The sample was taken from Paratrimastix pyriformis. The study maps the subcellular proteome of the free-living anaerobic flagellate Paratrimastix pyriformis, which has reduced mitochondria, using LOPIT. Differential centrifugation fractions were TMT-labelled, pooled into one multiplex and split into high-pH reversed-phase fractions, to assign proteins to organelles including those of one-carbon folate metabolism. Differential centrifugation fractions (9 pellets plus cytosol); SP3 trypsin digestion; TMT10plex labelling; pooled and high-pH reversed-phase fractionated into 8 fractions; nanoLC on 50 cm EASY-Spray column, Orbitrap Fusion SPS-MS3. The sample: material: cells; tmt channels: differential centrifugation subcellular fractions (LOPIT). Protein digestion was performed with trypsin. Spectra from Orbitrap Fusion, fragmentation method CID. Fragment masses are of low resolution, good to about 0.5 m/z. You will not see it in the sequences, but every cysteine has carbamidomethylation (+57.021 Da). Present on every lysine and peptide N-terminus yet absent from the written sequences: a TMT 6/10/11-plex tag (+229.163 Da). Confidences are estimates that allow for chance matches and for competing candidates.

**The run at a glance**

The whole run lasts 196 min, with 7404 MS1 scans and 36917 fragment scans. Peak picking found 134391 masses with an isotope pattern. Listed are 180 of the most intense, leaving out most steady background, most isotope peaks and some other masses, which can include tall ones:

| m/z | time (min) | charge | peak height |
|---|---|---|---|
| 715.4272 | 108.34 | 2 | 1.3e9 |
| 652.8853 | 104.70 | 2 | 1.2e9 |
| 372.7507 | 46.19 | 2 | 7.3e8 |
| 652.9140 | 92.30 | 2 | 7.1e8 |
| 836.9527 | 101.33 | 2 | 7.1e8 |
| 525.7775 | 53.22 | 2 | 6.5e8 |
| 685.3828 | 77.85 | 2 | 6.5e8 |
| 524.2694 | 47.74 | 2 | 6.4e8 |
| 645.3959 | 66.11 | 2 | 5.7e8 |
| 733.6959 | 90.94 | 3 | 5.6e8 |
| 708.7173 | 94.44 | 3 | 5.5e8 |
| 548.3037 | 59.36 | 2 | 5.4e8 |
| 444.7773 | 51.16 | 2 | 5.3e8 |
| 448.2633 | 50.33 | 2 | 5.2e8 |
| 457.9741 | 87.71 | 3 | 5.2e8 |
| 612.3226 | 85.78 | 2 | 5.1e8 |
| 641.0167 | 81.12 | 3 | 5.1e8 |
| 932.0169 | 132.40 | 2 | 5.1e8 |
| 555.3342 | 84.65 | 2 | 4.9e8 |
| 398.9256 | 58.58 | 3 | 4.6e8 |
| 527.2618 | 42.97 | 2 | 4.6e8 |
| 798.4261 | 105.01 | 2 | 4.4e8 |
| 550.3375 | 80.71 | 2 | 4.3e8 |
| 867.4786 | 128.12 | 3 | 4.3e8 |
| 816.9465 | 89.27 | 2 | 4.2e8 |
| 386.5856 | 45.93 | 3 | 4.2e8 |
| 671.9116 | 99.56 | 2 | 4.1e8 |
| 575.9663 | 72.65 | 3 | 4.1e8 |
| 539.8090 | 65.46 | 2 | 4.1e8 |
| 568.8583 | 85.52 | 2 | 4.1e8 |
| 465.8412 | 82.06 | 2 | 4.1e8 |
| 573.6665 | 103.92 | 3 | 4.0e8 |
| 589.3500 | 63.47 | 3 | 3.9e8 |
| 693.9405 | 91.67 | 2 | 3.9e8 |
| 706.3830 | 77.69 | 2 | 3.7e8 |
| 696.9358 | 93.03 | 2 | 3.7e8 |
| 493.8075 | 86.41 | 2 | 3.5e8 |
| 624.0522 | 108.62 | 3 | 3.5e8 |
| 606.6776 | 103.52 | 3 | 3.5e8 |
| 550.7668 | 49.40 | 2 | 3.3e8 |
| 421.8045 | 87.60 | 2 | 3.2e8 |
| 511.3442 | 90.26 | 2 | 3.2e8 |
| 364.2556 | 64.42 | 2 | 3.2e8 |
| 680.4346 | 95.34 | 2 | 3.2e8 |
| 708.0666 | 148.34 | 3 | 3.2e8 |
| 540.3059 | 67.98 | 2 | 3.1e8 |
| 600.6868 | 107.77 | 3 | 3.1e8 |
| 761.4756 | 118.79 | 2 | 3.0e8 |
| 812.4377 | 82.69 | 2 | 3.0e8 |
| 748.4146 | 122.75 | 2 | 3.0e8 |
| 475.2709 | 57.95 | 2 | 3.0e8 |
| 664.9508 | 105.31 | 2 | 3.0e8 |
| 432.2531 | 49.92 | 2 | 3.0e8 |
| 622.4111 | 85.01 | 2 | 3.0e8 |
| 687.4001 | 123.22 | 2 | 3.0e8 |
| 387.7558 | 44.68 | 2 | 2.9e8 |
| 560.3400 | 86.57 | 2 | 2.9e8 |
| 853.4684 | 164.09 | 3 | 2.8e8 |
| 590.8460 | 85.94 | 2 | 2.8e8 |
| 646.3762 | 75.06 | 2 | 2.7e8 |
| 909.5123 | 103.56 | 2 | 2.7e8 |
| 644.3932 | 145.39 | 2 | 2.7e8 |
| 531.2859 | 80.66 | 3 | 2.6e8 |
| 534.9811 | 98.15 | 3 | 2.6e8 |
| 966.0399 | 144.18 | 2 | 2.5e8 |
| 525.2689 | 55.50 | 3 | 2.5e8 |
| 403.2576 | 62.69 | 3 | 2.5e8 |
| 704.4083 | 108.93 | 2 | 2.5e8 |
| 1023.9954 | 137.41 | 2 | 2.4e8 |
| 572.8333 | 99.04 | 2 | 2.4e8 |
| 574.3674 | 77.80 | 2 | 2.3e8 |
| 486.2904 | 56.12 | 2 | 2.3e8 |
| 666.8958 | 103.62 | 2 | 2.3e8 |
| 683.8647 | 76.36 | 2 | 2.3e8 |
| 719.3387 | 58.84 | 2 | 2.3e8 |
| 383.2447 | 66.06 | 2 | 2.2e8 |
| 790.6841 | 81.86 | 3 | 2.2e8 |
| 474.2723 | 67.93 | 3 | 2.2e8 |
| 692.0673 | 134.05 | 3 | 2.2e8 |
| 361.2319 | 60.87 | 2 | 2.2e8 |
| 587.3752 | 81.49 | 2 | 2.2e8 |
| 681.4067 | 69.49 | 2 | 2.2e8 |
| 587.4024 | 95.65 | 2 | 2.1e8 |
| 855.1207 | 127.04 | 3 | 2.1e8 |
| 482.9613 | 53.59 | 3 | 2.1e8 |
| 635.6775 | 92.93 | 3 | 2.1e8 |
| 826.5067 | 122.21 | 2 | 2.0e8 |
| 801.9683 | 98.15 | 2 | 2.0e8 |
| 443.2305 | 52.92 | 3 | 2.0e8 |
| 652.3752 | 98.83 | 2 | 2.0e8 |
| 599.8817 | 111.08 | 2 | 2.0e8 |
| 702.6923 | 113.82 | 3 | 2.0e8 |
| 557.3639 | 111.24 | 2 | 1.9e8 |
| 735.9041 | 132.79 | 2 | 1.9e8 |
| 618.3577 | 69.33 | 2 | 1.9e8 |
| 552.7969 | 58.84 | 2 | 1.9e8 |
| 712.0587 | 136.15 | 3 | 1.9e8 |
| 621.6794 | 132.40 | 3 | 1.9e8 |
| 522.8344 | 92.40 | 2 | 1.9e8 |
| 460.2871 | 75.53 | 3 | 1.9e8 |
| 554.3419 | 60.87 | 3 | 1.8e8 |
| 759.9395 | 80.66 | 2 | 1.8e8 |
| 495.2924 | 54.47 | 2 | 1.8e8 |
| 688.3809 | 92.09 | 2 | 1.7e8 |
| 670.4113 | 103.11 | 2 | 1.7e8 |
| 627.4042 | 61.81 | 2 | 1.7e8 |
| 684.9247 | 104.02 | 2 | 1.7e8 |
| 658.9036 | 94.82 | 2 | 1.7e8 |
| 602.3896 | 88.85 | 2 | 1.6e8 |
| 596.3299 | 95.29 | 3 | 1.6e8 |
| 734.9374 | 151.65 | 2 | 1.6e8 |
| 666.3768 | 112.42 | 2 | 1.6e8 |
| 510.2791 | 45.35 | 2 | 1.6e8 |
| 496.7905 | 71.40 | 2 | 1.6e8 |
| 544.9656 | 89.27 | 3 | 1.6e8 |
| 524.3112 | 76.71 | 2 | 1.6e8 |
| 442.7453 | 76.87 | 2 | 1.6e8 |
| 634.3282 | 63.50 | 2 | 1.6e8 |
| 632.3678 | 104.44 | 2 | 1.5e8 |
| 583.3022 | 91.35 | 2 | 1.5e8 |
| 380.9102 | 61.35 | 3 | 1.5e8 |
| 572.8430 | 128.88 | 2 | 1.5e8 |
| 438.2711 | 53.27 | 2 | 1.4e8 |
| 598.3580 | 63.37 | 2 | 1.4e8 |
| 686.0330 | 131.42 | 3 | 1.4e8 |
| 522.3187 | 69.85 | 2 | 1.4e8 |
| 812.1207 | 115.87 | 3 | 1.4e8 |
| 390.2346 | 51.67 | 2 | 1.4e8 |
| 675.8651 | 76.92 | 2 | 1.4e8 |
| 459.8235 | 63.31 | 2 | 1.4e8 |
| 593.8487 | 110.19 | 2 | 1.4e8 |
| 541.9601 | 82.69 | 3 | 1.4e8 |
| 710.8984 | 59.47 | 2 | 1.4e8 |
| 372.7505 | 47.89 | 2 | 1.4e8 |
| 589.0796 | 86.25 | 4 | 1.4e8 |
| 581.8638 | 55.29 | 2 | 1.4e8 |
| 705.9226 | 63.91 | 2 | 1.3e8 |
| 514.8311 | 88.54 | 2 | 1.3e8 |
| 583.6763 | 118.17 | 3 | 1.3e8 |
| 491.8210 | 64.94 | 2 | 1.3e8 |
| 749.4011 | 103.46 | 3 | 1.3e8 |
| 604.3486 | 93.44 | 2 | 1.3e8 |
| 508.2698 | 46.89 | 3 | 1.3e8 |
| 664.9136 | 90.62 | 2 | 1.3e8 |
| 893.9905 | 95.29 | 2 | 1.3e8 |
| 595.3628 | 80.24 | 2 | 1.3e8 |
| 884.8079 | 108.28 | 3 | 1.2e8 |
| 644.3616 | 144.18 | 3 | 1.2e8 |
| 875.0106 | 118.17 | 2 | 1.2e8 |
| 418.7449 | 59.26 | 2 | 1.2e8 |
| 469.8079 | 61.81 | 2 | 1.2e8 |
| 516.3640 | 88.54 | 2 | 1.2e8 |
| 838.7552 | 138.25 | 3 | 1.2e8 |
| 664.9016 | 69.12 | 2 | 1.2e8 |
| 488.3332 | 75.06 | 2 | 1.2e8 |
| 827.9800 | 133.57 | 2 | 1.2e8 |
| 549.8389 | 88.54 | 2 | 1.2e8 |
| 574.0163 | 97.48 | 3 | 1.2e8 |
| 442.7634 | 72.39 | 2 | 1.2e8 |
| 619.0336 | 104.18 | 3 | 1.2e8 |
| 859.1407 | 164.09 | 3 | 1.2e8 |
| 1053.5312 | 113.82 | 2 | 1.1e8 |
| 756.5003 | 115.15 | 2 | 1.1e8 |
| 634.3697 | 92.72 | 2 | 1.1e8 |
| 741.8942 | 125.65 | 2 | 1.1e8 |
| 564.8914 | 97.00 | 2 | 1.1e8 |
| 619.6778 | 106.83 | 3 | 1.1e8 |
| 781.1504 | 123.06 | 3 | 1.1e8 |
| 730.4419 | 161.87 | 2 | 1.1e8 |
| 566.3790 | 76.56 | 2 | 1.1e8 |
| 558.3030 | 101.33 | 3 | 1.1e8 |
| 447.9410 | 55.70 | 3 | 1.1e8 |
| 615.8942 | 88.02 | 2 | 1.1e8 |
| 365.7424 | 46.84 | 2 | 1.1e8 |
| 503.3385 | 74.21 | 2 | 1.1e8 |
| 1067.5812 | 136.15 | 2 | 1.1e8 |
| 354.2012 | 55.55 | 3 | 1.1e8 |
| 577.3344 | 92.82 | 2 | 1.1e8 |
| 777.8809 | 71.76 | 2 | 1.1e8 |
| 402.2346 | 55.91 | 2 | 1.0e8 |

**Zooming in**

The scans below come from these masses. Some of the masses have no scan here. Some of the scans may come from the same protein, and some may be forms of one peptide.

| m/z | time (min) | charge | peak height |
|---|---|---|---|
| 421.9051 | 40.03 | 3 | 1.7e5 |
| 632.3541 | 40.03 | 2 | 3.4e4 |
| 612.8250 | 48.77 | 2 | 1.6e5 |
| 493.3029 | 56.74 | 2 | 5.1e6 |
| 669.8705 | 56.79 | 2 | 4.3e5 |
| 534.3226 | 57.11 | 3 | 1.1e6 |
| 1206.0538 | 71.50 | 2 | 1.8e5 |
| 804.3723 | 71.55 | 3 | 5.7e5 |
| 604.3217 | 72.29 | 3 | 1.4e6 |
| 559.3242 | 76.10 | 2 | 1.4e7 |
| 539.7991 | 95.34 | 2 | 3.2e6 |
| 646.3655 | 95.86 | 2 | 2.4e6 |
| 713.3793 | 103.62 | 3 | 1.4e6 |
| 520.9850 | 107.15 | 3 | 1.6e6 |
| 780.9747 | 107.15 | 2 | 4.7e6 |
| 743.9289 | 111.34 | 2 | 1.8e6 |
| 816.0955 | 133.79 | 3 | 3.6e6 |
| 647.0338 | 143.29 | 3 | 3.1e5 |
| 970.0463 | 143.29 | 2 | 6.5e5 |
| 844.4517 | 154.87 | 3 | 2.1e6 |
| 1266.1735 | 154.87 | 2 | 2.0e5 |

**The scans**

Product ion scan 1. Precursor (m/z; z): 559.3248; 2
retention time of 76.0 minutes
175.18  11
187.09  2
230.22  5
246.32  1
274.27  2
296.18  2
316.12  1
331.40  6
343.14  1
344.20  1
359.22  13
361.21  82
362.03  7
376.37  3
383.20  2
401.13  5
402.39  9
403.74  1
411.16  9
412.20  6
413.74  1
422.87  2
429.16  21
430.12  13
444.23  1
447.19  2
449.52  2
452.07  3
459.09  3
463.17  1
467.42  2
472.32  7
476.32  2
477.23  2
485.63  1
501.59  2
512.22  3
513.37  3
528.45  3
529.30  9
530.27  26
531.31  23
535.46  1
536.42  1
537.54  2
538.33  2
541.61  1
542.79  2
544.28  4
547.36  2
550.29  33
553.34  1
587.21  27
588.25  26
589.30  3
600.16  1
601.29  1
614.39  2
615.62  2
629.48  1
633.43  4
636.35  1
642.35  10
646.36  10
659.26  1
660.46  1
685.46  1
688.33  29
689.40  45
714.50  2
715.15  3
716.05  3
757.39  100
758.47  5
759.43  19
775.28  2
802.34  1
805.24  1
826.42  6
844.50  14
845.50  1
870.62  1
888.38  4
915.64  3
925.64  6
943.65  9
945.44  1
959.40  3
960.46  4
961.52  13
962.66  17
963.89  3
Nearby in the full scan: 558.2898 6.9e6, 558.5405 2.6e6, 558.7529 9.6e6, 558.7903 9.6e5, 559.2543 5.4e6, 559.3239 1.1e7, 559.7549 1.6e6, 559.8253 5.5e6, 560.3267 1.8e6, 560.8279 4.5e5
Fragment matches: 175.18: y_1+, 274.27: y_2+, 361.21: y_3+, 646.36: y_6+, 759.43: y_7+, 359.22: b_1+, 472.32: b_2+, 529.30: b_3+, 642.35: b_4+, 757.39: b_5+, 844.50: b_6+, 943.65: b_7+, 826.42: b_6-H2O+, 925.64: b_7-H2O+, 915.64: a_7+, 550.29: parent-H2O++, 362.03: y_3+ M+1, 758.47: b_5+ M+1, 845.50: b_6+ M+1
Assignment: ELGIDSVR, probability 0.99
From: COP9 signalosome complex subunit 7b (PAPYR_3874, A0ABQ8ULT3)

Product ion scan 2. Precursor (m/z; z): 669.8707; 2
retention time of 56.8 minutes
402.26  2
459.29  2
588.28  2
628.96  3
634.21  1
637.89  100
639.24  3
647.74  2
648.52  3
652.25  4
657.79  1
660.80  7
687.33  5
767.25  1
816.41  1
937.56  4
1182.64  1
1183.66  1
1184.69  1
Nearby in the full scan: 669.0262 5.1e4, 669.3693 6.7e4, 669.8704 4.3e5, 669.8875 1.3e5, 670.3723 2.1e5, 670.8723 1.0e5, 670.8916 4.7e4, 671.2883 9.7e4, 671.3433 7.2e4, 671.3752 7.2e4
Fragment matches: 652.25: y_3+, 687.33: b_4+, 816.41: b_5+, 660.80: parent-H2O++
Assignment: TQLDEM[Oxidation]K, probability 0.90
From: COP9 signalosome complex subunit 7b (PAPYR_3874, A0ABQ8ULT3)

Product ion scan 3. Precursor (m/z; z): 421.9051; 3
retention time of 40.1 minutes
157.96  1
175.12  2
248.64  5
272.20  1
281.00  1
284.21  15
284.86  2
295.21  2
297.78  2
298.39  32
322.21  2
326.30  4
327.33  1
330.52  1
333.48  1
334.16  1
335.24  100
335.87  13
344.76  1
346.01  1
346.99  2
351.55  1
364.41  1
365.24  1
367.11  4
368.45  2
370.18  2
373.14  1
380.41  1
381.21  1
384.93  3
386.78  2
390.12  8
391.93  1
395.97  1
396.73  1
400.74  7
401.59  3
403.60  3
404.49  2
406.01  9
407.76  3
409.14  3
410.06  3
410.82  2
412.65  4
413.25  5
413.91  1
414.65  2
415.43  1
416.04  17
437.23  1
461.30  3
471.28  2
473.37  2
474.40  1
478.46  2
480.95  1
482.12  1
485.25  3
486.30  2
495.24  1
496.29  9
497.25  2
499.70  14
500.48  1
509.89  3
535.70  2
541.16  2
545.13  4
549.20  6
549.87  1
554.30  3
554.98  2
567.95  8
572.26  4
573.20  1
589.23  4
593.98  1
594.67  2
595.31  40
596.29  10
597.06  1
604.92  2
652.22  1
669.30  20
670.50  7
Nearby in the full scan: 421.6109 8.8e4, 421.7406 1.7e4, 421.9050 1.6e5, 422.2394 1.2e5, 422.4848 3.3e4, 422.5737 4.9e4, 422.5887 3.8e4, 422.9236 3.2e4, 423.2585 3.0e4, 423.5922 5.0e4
Fragment matches: 175.12: y_1+, 485.25: y_4+, 572.26: y_5+, 669.30: y_6+, 335.24: y_6++, 367.11: b_1+, 496.29: b_2+, 595.31: b_3+, 298.39: b_3++, 390.12: b_5++, 554.30: y_5-H2O+, 416.04: parent-H2O+++, 497.25: b_2+ M+1, 573.20: y_5+ M+1, 596.29: b_3+ M+1
Assignment: HEVPSNVPR, probability 0.99
From: von Willebrand factor type A domain protein (PAPYR_825, A0ABQ8UZ18)

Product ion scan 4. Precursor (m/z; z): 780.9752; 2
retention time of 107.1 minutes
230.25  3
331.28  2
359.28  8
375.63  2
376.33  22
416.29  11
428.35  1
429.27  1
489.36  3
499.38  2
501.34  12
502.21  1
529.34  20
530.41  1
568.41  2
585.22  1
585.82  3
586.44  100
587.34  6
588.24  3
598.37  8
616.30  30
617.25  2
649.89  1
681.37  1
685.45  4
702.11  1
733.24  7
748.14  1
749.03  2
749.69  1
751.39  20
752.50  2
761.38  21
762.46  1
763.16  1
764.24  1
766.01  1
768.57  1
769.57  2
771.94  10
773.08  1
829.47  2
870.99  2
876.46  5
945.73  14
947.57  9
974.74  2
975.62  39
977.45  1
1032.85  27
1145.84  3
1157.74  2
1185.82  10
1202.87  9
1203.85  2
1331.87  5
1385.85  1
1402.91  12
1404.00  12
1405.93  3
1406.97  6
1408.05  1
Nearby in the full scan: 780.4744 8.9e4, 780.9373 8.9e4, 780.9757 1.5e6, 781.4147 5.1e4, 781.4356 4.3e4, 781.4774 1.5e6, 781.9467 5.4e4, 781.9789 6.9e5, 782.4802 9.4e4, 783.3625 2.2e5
Fragment matches: 376.33: y_1+, 489.36: y_2+, 586.44: y_3+, 685.45: y_4+, 945.73: y_6+, 1032.85: y_7+, 1145.84: y_8+, 1202.87: y_9+, 359.28: b_1+, 416.29: b_2+, 529.34: b_3+, 616.30: b_4+, 876.46: b_6+, 975.62: b_7+, 1185.82: b_9+, 598.37: b_4-H2O+, 761.38: b_5-H2O+, 331.28: a_1+, 501.34: a_3+, 751.39: a_5+, 947.57: a_7+, 771.94: parent-H2O++, 530.41: b_3+ M+1, 587.34: y_3+ M+1, 617.25: b_4+ M+1, 762.46: b_5-H2O+ M+1, 1203.85: y_9+ M+1
Assignment: EGISYPVPLK, probability 0.99
From: von Willebrand factor type A domain protein (PAPYR_825, A0ABQ8UZ18)

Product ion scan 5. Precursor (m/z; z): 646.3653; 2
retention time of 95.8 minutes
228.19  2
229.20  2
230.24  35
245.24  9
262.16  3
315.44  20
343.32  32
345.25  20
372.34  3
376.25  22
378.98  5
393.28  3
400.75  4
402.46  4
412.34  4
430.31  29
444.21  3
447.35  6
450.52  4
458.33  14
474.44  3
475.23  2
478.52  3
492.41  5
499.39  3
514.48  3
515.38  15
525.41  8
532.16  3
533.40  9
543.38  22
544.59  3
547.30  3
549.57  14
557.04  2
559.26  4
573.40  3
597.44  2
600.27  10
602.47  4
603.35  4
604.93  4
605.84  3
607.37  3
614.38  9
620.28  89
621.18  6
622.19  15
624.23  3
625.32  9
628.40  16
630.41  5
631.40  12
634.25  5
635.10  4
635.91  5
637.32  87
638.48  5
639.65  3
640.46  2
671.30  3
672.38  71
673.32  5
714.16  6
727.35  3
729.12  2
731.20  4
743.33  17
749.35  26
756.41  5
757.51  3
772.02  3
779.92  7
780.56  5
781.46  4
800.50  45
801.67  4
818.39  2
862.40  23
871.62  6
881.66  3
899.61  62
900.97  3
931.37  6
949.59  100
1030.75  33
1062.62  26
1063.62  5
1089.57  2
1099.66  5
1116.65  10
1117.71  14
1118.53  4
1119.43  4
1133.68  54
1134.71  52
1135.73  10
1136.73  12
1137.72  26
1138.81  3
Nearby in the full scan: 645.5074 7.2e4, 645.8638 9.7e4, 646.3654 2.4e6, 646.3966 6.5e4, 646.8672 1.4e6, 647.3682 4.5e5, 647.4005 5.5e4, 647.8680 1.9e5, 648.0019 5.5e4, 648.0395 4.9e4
Fragment matches: 262.16: y_2+, 393.28: y_3+, 492.41: y_4+, 620.28: y_6+, 749.35: y_7+, 862.40: y_8+, 949.59: y_9+, 343.32: b_1+, 430.31: b_2+, 543.38: b_3+, 672.38: b_4+, 743.33: b_5+, 800.50: b_6+, 899.61: b_7+, 1030.75: b_8+, 1117.71: b_9+, 245.24: y_2-NH3+, 376.25: y_3-NH3+, 603.35: y_6-NH3+, 412.34: b_2-H2O+, 525.41: b_3-H2O+, 881.66: b_7-H2O+, 1099.66: b_9-H2O+, 315.44: a_1+, 402.46: a_2+, 515.38: a_3+, 637.32: parent-H2O++, 621.18: y_6+ M+1, 673.32: b_4+ M+1, 801.67: b_6+ M+1, 1118.53: b_9+ M+1
Assignment: LSLEAGVMSR, probability 0.99
From: von Willebrand factor type A domain protein (PAPYR_825, A0ABQ8UZ18)

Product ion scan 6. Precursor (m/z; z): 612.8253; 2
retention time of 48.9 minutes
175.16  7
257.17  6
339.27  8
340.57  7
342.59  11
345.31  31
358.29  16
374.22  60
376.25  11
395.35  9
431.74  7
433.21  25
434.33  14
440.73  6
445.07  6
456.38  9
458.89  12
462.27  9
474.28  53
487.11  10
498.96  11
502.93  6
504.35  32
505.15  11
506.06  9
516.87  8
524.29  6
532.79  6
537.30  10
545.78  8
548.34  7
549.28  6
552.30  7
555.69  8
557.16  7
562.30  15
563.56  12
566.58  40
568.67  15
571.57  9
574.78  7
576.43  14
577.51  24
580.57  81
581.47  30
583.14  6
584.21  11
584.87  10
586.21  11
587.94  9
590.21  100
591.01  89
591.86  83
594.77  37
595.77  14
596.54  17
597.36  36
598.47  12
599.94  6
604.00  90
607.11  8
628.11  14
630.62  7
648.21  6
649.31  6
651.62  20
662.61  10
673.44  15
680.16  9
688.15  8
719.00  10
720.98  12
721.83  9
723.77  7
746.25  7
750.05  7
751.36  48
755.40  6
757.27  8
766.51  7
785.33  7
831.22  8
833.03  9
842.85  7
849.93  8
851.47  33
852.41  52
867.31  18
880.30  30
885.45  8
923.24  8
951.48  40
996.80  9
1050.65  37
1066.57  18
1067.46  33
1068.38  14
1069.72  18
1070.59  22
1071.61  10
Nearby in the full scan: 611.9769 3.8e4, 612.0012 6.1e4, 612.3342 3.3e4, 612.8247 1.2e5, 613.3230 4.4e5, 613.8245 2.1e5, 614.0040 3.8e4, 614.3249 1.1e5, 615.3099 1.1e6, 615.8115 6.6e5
Fragment matches: 175.16: y_1+, 345.31: y_3+, 474.28: y_4+, 766.51: y_6+, 867.31: y_7+, 358.29: b_1+, 751.36: b_4+, 880.30: b_5+, 951.48: b_6+, 1050.65: b_7+, 257.17: y_2-NH3+, 604.00: parent-H2O++
Assignment: QTYEEAVR, probability 0.95
From: von Willebrand factor type A domain protein (PAPYR_825, A0ABQ8UZ18)

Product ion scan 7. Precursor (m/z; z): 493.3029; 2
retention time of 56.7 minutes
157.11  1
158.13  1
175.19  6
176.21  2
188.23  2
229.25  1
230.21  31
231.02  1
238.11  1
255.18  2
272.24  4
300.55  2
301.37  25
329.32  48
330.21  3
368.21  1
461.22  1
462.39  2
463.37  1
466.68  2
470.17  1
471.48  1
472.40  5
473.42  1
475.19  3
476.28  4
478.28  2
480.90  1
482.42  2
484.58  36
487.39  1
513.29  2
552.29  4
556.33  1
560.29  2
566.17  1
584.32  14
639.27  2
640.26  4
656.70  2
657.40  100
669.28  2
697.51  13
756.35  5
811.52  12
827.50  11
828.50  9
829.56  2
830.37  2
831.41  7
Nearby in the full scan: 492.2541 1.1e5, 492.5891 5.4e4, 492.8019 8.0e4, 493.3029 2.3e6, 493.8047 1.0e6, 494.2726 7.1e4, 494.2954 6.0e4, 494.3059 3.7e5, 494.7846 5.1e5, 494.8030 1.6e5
Fragment matches: 175.19: y_1+, 657.40: y_6+, 329.32: b_1+, 584.32: b_4+, 697.51: b_5+, 811.52: b_6+, 301.37: a_1+, 484.58: parent-H2O++
Assignment: VPSAINR, probability 0.95
From: von Willebrand factor type A domain protein (PAPYR_825, A0ABQ8UZ18)

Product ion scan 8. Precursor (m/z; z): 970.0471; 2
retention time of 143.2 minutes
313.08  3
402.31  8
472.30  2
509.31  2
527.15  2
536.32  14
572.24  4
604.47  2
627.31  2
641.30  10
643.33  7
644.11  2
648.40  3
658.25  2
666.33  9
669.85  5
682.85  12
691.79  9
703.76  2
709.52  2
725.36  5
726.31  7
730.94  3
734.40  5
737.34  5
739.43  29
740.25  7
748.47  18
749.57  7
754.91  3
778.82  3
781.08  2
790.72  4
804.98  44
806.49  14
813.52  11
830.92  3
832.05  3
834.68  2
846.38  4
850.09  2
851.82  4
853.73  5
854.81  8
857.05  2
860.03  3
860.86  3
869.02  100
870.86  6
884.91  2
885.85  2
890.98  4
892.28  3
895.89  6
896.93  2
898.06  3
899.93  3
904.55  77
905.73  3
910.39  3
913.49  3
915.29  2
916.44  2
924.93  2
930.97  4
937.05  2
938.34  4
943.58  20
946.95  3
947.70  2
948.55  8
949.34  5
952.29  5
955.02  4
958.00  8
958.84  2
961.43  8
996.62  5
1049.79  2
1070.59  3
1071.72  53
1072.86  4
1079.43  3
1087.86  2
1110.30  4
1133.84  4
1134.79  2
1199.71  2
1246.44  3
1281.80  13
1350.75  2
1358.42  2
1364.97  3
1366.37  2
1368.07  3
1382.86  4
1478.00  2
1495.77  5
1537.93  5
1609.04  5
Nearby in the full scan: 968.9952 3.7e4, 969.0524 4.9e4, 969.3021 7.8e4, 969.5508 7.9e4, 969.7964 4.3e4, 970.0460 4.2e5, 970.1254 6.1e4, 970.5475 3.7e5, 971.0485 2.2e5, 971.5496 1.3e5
Fragment matches: 996.62: y_9+, 1133.84: y_10+, 1537.93: y_14+, 402.31: b_2+, 806.49: b_6+, 943.58: b_7+, 1071.72: b_8+, 536.32: b_8++, 1281.80: b_10+, 1382.86: b_11+, 748.47: b_12++, 1609.04: b_13+, 804.98: b_13++, 869.02: b_14++, 904.55: b_15++, 1478.00: b_12-H2O+, 961.43: parent-H2O++, 1072.86: b_8+ M+1, 1134.79: y_10+ M+1
Assignment: GDGLAYHQPITLLQAL, probability 0.99
From: DnaJ shv (PAPYR_5254, A0ABQ8UJH6)

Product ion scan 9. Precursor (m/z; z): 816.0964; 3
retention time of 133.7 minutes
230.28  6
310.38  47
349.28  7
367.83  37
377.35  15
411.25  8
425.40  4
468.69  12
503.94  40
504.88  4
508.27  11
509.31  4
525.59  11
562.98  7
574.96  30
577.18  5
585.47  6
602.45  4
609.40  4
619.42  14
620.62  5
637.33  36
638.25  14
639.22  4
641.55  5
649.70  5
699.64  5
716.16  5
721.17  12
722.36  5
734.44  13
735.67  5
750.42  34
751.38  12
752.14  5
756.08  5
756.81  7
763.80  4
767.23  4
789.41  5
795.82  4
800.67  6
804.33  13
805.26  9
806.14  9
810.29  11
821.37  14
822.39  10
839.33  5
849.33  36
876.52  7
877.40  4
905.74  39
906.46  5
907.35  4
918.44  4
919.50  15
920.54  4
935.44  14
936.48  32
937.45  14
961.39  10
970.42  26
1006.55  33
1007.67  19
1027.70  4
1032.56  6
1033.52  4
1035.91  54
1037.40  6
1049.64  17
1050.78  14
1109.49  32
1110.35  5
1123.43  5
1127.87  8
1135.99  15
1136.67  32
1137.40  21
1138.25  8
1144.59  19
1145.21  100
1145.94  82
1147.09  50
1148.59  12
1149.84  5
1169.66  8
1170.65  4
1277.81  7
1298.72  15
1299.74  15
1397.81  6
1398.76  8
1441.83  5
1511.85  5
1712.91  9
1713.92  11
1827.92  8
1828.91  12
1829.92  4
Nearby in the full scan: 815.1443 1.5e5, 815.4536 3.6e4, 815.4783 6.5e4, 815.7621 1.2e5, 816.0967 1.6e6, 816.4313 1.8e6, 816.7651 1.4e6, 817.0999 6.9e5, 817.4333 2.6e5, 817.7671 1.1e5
Fragment matches: 619.42: y_3+, 310.38: y_3++, 734.44: y_4+, 367.83: y_4++, 425.40: y_5++, 936.48: y_6+, 1049.64: y_7+, 525.59: y_7++, 1148.59: y_8+, 574.96: y_8++, 1277.81: y_9+, 721.17: y_10++, 1511.85: y_11+, 905.74: y_14++, 970.42: y_15++, 1035.91: y_16++, 377.35: b_1+, 508.27: b_2+, 637.33: b_3+, 750.42: b_4+, 821.37: b_5+, 935.44: b_6+, 1006.55: b_7+, 1169.66: b_8+, 585.47: b_8++, 1298.72: b_9+, 1397.81: b_10+, 756.08: b_11++, 1712.91: b_13+, 1827.92: b_14+, 1136.67: b_16++, 602.45: y_3-NH3+, 919.50: y_6-NH3+, 1032.56: y_7-NH3+, 1127.87: b_16-H2O++, 349.28: a_1+, 609.40: a_3+, 468.69: y_6++ or b_6++, 849.33: y_5+ or y_13++, 810.29: parent-H2O+++, 509.31: b_2+ M+1, 638.25: b_3+ M+1, 751.38: b_4+ M+1, 920.54: y_6-NH3+ M+1, 937.45: y_6+ M+1, 1007.67: b_7+ M+1, 1033.52: y_7-NH3+ M+1, 1050.78: y_7+ M+1, 1170.65: b_8+ M+1, 1299.74: b_9+ M+1, 1713.92: b_13+ M+1
Assignment: FMEIANAYEVLSDDSKR, probability 0.99
From: DnaJ shv (PAPYR_5254, A0ABQ8UJH6)

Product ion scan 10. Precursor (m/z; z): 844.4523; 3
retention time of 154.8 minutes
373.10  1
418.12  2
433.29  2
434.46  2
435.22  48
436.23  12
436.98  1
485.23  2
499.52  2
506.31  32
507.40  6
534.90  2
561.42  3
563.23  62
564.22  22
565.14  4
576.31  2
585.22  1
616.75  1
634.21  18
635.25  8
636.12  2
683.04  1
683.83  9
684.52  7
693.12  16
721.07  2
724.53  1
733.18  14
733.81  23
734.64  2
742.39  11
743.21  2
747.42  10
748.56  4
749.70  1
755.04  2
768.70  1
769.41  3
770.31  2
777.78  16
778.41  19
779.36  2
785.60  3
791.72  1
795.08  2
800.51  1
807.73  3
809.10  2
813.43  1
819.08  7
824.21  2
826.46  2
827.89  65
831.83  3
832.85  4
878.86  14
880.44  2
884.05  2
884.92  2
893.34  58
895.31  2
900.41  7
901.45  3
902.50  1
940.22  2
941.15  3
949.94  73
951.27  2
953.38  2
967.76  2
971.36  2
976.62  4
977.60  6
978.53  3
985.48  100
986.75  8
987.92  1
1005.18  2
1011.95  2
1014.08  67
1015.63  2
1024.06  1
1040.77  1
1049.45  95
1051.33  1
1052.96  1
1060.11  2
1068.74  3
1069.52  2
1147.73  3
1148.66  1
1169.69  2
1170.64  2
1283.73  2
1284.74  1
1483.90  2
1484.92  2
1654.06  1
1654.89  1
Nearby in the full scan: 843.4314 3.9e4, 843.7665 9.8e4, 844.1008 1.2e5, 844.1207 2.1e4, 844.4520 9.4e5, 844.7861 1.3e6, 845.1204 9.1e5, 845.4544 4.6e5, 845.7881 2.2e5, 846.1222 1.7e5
Fragment matches: 435.22: y_3+, 506.31: y_4+, 563.23: y_5+, 634.21: y_6+, 747.42: y_7+, 977.60: y_9+, 1147.73: y_11+, 900.41: b_6+, 1169.69: b_9+, 693.12: b_11++, 742.39: b_12++, 778.41: b_13++, 827.89: b_14++, 893.34: b_15++, 949.94: b_16++, 985.48: b_17++, 1049.45: b_19++, 683.83: b_11-H2O++, 733.18: b_12-H2O++, 884.05: b_15-H2O++, 436.23: y_3+ M+1, 507.40: y_4+ M+1, 564.22: y_5+ M+1, 635.25: y_6+ M+1, 748.56: y_7+ M+1, 901.45: b_6+ M+1, 978.53: y_9+ M+1, 1148.66: y_11+ M+1
Assignment: ALLEEDPATNTVAVMLAGAPYR, probability 0.99
From: von Willebrand factor type A domain protein (PAPYR_825, A0ABQ8UZ18)

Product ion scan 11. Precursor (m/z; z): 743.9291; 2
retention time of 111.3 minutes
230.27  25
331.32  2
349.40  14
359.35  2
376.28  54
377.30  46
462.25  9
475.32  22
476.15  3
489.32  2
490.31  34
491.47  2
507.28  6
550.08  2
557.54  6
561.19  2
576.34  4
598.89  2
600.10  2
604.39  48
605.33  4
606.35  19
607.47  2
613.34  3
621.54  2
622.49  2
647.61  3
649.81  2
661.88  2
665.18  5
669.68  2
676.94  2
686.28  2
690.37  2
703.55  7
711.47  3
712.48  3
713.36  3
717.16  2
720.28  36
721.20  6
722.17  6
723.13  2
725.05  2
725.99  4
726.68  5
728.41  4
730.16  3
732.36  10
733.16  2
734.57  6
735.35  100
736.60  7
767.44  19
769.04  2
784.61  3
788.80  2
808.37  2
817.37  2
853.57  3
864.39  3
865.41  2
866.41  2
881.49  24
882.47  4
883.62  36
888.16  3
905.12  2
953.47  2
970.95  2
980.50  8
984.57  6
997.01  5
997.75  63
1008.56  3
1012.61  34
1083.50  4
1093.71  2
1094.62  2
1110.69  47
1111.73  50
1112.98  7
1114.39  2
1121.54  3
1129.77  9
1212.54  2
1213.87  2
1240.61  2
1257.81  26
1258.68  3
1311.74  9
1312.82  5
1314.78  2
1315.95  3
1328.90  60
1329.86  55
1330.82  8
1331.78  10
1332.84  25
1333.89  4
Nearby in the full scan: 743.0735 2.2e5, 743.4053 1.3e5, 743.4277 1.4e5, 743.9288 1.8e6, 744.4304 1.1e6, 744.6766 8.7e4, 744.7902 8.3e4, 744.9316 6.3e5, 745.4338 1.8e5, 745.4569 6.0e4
Fragment matches: 376.28: y_1+, 475.32: y_2+, 606.35: y_3+, 720.28: y_4+, 883.62: y_5+, 997.75: y_6+, 1110.69: y_7+, 490.31: b_2+, 604.39: b_3+, 767.44: b_4+, 881.49: b_5+, 1012.61: b_6+, 1111.73: b_7+, 980.50: y_6-NH3+, 864.39: b_5-NH3+, 349.40: a_1+, 462.25: a_2+, 576.34: a_3+, 984.57: a_6+, 735.35: parent-H2O++, 476.15: y_2+ M+1, 491.47: b_2+ M+1, 605.33: b_3+ M+1, 607.47: y_3+ M+1, 721.20: y_4+ M+1, 882.47: b_5+ M+1
Assignment: FLNYNMVK, probability 0.99
From: ATPase AAA-type core domain-containing protein (PAPYR_6454, A0ABQ8UF68)

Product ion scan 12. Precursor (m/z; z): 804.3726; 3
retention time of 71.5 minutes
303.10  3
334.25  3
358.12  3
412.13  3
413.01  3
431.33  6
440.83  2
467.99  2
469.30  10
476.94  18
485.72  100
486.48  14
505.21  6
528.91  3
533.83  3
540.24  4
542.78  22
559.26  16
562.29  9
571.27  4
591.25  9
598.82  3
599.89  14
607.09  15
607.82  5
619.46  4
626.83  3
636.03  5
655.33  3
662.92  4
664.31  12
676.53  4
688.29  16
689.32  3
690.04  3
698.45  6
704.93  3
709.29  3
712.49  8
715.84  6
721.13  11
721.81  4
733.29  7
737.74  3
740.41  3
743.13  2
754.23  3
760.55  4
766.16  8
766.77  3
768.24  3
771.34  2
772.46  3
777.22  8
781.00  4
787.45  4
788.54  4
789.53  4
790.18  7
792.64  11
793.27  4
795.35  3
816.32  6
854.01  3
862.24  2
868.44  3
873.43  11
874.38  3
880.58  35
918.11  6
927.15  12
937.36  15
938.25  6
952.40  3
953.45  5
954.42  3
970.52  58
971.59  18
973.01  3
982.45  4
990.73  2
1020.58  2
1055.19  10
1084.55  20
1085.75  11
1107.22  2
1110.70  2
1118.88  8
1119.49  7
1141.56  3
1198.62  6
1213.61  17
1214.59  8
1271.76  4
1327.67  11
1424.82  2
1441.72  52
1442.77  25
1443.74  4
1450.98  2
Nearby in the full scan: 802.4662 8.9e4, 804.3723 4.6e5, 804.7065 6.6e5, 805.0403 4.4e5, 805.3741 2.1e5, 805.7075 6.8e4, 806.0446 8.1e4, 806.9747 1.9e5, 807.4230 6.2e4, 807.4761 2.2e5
Fragment matches: 431.33: y_3+, 559.26: y_4+, 688.29: y_5+, 873.43: y_7+, 970.52: y_8+, 485.72: y_8++, 1141.56: y_10+, 571.27: y_10++, 1198.62: y_11+, 599.89: y_11++, 766.16: y_14++, 868.44: y_16++, 505.21: b_2+, 562.29: b_3+, 619.46: b_4+, 880.58: b_7+, 937.36: b_8+, 469.30: b_8++, 1213.61: b_10+, 1441.72: b_13+, 927.15: b_17++, 1055.19: b_19++, 542.78: y_9++ or b_9++, 664.31: y_12++ or b_12++, 1084.55: y_9+ or b_9+, 1327.67: y_12+ or b_12+, 689.32: y_5+ M+1, 874.38: y_7+ M+1, 938.25: b_8+ M+1, 971.59: y_8+ M+1, 1214.59: b_10+ M+1, 1442.77: b_13+ M+1
Assignment: M[Oxidation]QGGGGFGFEGGNPGQEQQQR, probability 0.99
From: DnaJ shv (PAPYR_5254, A0ABQ8UJH6)

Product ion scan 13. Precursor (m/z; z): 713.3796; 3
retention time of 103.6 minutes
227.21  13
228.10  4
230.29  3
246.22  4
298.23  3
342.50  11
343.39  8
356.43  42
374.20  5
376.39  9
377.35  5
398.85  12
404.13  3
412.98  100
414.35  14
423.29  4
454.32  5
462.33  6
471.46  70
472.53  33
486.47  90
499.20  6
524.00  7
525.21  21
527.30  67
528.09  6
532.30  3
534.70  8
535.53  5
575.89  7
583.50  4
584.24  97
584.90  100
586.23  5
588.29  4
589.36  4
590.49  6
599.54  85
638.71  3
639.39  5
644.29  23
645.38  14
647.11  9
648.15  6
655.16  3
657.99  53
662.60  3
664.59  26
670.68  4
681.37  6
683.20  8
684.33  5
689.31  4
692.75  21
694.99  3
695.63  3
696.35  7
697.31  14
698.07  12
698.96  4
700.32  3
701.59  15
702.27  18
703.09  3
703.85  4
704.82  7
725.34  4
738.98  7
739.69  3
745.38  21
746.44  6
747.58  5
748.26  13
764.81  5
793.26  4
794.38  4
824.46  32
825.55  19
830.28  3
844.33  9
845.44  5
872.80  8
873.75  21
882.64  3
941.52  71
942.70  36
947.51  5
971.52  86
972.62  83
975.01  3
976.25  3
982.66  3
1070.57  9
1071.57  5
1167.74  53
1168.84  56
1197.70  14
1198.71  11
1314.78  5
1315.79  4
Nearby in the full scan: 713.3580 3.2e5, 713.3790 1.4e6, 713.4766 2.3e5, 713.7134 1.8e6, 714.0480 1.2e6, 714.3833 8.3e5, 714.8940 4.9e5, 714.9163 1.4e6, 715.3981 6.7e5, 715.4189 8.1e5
Fragment matches: 246.22: y_2+, 644.29: y_6+, 745.38: y_7+, 844.33: y_8+, 941.52: y_9+, 471.46: y_9++, 1070.57: y_10+, 1167.74: y_11+, 584.24: y_11++, 1314.78: y_12+, 657.99: y_12++, 454.32: b_2+, 525.21: b_3+, 356.43: b_4++, 824.46: b_5+, 412.98: b_5++, 971.52: b_6+, 486.47: b_6++, 1197.70: b_8+, 599.54: b_8++, 697.31: b_10++, 748.26: b_11++, 882.64: b_14++, 982.66: b_16++, 873.75: b_14-H2O++, 746.44: y_7+ M+1, 825.55: b_5+ M+1, 845.44: y_8+ M+1, 942.70: y_9+ M+1, 1071.57: y_10+ M+1, 1198.71: b_8+ M+1, 1315.79: y_12+ M+1
Assignment: SHAWLFPEPVTPTAEAR, probability 0.99
From: von Willebrand factor type A domain protein (PAPYR_825, A0ABQ8UZ18)

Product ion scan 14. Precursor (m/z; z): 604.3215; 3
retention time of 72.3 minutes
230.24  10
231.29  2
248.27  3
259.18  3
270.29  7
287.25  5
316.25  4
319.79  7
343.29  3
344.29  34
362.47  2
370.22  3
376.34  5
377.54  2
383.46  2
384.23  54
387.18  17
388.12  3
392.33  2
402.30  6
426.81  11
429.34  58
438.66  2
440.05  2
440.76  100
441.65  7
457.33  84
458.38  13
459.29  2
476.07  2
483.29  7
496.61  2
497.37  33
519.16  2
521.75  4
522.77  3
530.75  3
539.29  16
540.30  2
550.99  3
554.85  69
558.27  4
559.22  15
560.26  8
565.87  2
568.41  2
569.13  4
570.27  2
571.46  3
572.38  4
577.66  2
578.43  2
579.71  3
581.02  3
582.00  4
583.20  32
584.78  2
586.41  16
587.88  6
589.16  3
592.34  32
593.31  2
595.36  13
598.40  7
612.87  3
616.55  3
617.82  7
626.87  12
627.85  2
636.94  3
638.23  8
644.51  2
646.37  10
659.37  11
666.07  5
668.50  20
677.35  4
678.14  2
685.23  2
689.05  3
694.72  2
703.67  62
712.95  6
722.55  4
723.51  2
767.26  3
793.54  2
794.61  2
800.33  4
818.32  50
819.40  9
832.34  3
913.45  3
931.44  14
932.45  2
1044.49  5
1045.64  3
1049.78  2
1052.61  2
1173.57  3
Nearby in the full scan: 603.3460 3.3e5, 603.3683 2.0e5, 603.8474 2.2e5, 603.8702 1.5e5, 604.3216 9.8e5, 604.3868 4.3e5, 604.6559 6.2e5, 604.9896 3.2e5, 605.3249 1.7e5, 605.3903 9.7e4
Fragment matches: 387.18: y_3+, 559.22: y_5+, 646.37: y_6+, 818.32: y_8+, 931.44: y_9+, 1044.49: y_10+, 1173.57: y_11+, 636.94: y_12++, 402.30: b_2+, 539.29: b_3+, 638.23: b_4+, 440.76: b_6++, 497.37: b_7++, 554.85: b_8++, 583.20: b_9++, 626.87: b_10++, 677.35: b_11++, 712.95: b_12++, 800.33: y_8-H2O+, 913.45: y_9-H2O+, 457.33: y_9-H2O++, 668.50: b_11-H2O++, 384.23: b_5++ or b_2-H2O+, 388.12: y_3+ M+1, 540.30: b_3+ M+1, 819.40: y_8+ M+1, 932.45: y_9+ M+1, 1045.64: y_10+ M+1
Assignment: TAHVELLDGSTAPDR, probability 0.99
From: von Willebrand factor type A domain protein (PAPYR_825, A0ABQ8UZ18)

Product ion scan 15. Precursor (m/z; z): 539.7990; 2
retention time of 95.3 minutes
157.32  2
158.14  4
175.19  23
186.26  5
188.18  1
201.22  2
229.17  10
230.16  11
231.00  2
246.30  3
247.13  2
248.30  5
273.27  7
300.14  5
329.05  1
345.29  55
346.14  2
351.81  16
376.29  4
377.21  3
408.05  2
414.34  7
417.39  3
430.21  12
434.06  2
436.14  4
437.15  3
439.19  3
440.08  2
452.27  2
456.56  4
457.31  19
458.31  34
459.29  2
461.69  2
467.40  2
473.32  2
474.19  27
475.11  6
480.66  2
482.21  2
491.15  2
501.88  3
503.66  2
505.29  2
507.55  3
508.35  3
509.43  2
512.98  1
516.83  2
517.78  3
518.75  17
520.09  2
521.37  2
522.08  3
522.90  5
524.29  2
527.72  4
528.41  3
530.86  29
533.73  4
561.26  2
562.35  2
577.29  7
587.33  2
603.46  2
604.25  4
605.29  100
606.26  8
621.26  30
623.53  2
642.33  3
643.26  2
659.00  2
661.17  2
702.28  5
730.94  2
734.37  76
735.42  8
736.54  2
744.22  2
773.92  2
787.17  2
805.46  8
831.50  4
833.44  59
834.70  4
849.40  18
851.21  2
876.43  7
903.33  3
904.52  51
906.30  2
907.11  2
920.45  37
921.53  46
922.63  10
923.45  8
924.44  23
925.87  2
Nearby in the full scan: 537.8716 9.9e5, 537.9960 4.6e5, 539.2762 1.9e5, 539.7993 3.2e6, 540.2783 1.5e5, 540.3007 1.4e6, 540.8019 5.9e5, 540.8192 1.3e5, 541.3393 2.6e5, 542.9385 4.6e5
Fragment matches: 175.19: y_1+, 246.30: y_2+, 474.19: y_4+, 621.26: y_5+, 734.37: y_6+, 345.29: b_1+, 458.31: b_2+, 605.29: b_3+, 702.28: b_4+, 833.44: b_5+, 904.52: b_6+, 158.14: y_1-NH3+, 229.17: y_2-NH3+, 457.31: y_4-NH3+, 604.25: y_5-NH3+, 587.33: b_3-H2O+, 430.21: a_2+, 577.29: a_3+, 805.46: a_5+, 530.86: parent-H2O++, 459.29: b_2+ M+1, 475.11: y_4+ M+1, 606.26: b_3+ M+1, 735.42: y_6+ M+1
Assignment: DIFPMAR, probability 0.99
From: von Willebrand factor type A domain protein (PAPYR_825, A0ABQ8UZ18)

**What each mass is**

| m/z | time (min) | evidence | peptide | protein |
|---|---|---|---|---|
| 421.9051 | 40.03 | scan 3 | HEVPSNVPR | von Willebrand factor type A domain protein (A0ABQ8UZ18) |
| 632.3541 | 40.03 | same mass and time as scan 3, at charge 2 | HEVPSNVPR | von Willebrand factor type A domain protein (A0ABQ8UZ18) |
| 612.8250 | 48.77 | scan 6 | QTYEEAVR | von Willebrand factor type A domain protein (A0ABQ8UZ18) |
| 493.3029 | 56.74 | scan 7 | VPSAINR | von Willebrand factor type A domain protein (A0ABQ8UZ18) |
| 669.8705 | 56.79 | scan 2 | TQLDEM[Oxidation]K | COP9 signalosome complex subunit 7b (A0ABQ8ULT3) |
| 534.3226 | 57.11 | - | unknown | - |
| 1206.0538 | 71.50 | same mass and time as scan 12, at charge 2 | M[Oxidation]QGGGGFGFEGGNPGQEQQQR | DnaJ shv (A0ABQ8UJH6) |
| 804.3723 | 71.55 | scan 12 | M[Oxidation]QGGGGFGFEGGNPGQEQQQR | DnaJ shv (A0ABQ8UJH6) |
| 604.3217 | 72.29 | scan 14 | TAHVELLDGSTAPDR | von Willebrand factor type A domain protein (A0ABQ8UZ18) |
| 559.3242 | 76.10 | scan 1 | ELGIDSVR | COP9 signalosome complex subunit 7b (A0ABQ8ULT3) |
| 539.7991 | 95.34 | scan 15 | DIFPMAR | von Willebrand factor type A domain protein (A0ABQ8UZ18) |
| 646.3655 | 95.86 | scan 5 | LSLEAGVMSR | von Willebrand factor type A domain protein (A0ABQ8UZ18) |
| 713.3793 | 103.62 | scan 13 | SHAWLFPEPVTPTAEAR | von Willebrand factor type A domain protein (A0ABQ8UZ18) |
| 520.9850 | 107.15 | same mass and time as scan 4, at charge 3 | EGISYPVPLK | von Willebrand factor type A domain protein (A0ABQ8UZ18) |
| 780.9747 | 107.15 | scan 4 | EGISYPVPLK | von Willebrand factor type A domain protein (A0ABQ8UZ18) |
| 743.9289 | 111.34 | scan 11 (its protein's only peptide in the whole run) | FLNYNMVK | ATPase AAA-type core domain-containing protein (A0ABQ8UF68) (rests on one peptide) |
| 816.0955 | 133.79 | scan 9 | FMEIANAYEVLSDDSKR | DnaJ shv (A0ABQ8UJH6) |
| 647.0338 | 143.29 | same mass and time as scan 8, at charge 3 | GDGLAYHQPITLLQAL | DnaJ shv (A0ABQ8UJH6) |
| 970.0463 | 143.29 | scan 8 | GDGLAYHQPITLLQAL | DnaJ shv (A0ABQ8UJH6) |
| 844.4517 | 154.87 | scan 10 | ALLEEDPATNTVAVMLAGAPYR | von Willebrand factor type A domain protein (A0ABQ8UZ18) |
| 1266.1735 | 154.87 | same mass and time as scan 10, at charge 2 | ALLEEDPATNTVAVMLAGAPYR | von Willebrand factor type A domain protein (A0ABQ8UZ18) |

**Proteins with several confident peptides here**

- Scans 1 and 2: 2 peptides of COP9 signalosome complex subunit 7b (PAPYR_3874, A0ABQ8ULT3). These scans cover residues 117-124 and 209-215 of its 262 residues.
- Scans 3, 4, 5, 6, 7, 10, 13, 14 and 15: 9 peptides of von Willebrand factor type A domain protein (PAPYR_825, A0ABQ8UZ18). These scans cover residues 10-19, 86-93, 205-219, 235-256, 338-354, 379-385, 638-647, 668-676 and 691-697 of its 768 residues.
- Scans 8, 9 and 12: 3 peptides of DnaJ shv (PAPYR_5254, A0ABQ8UJH6). These scans cover residues 59-75, 109-129 and 258-273 of its 349 residues.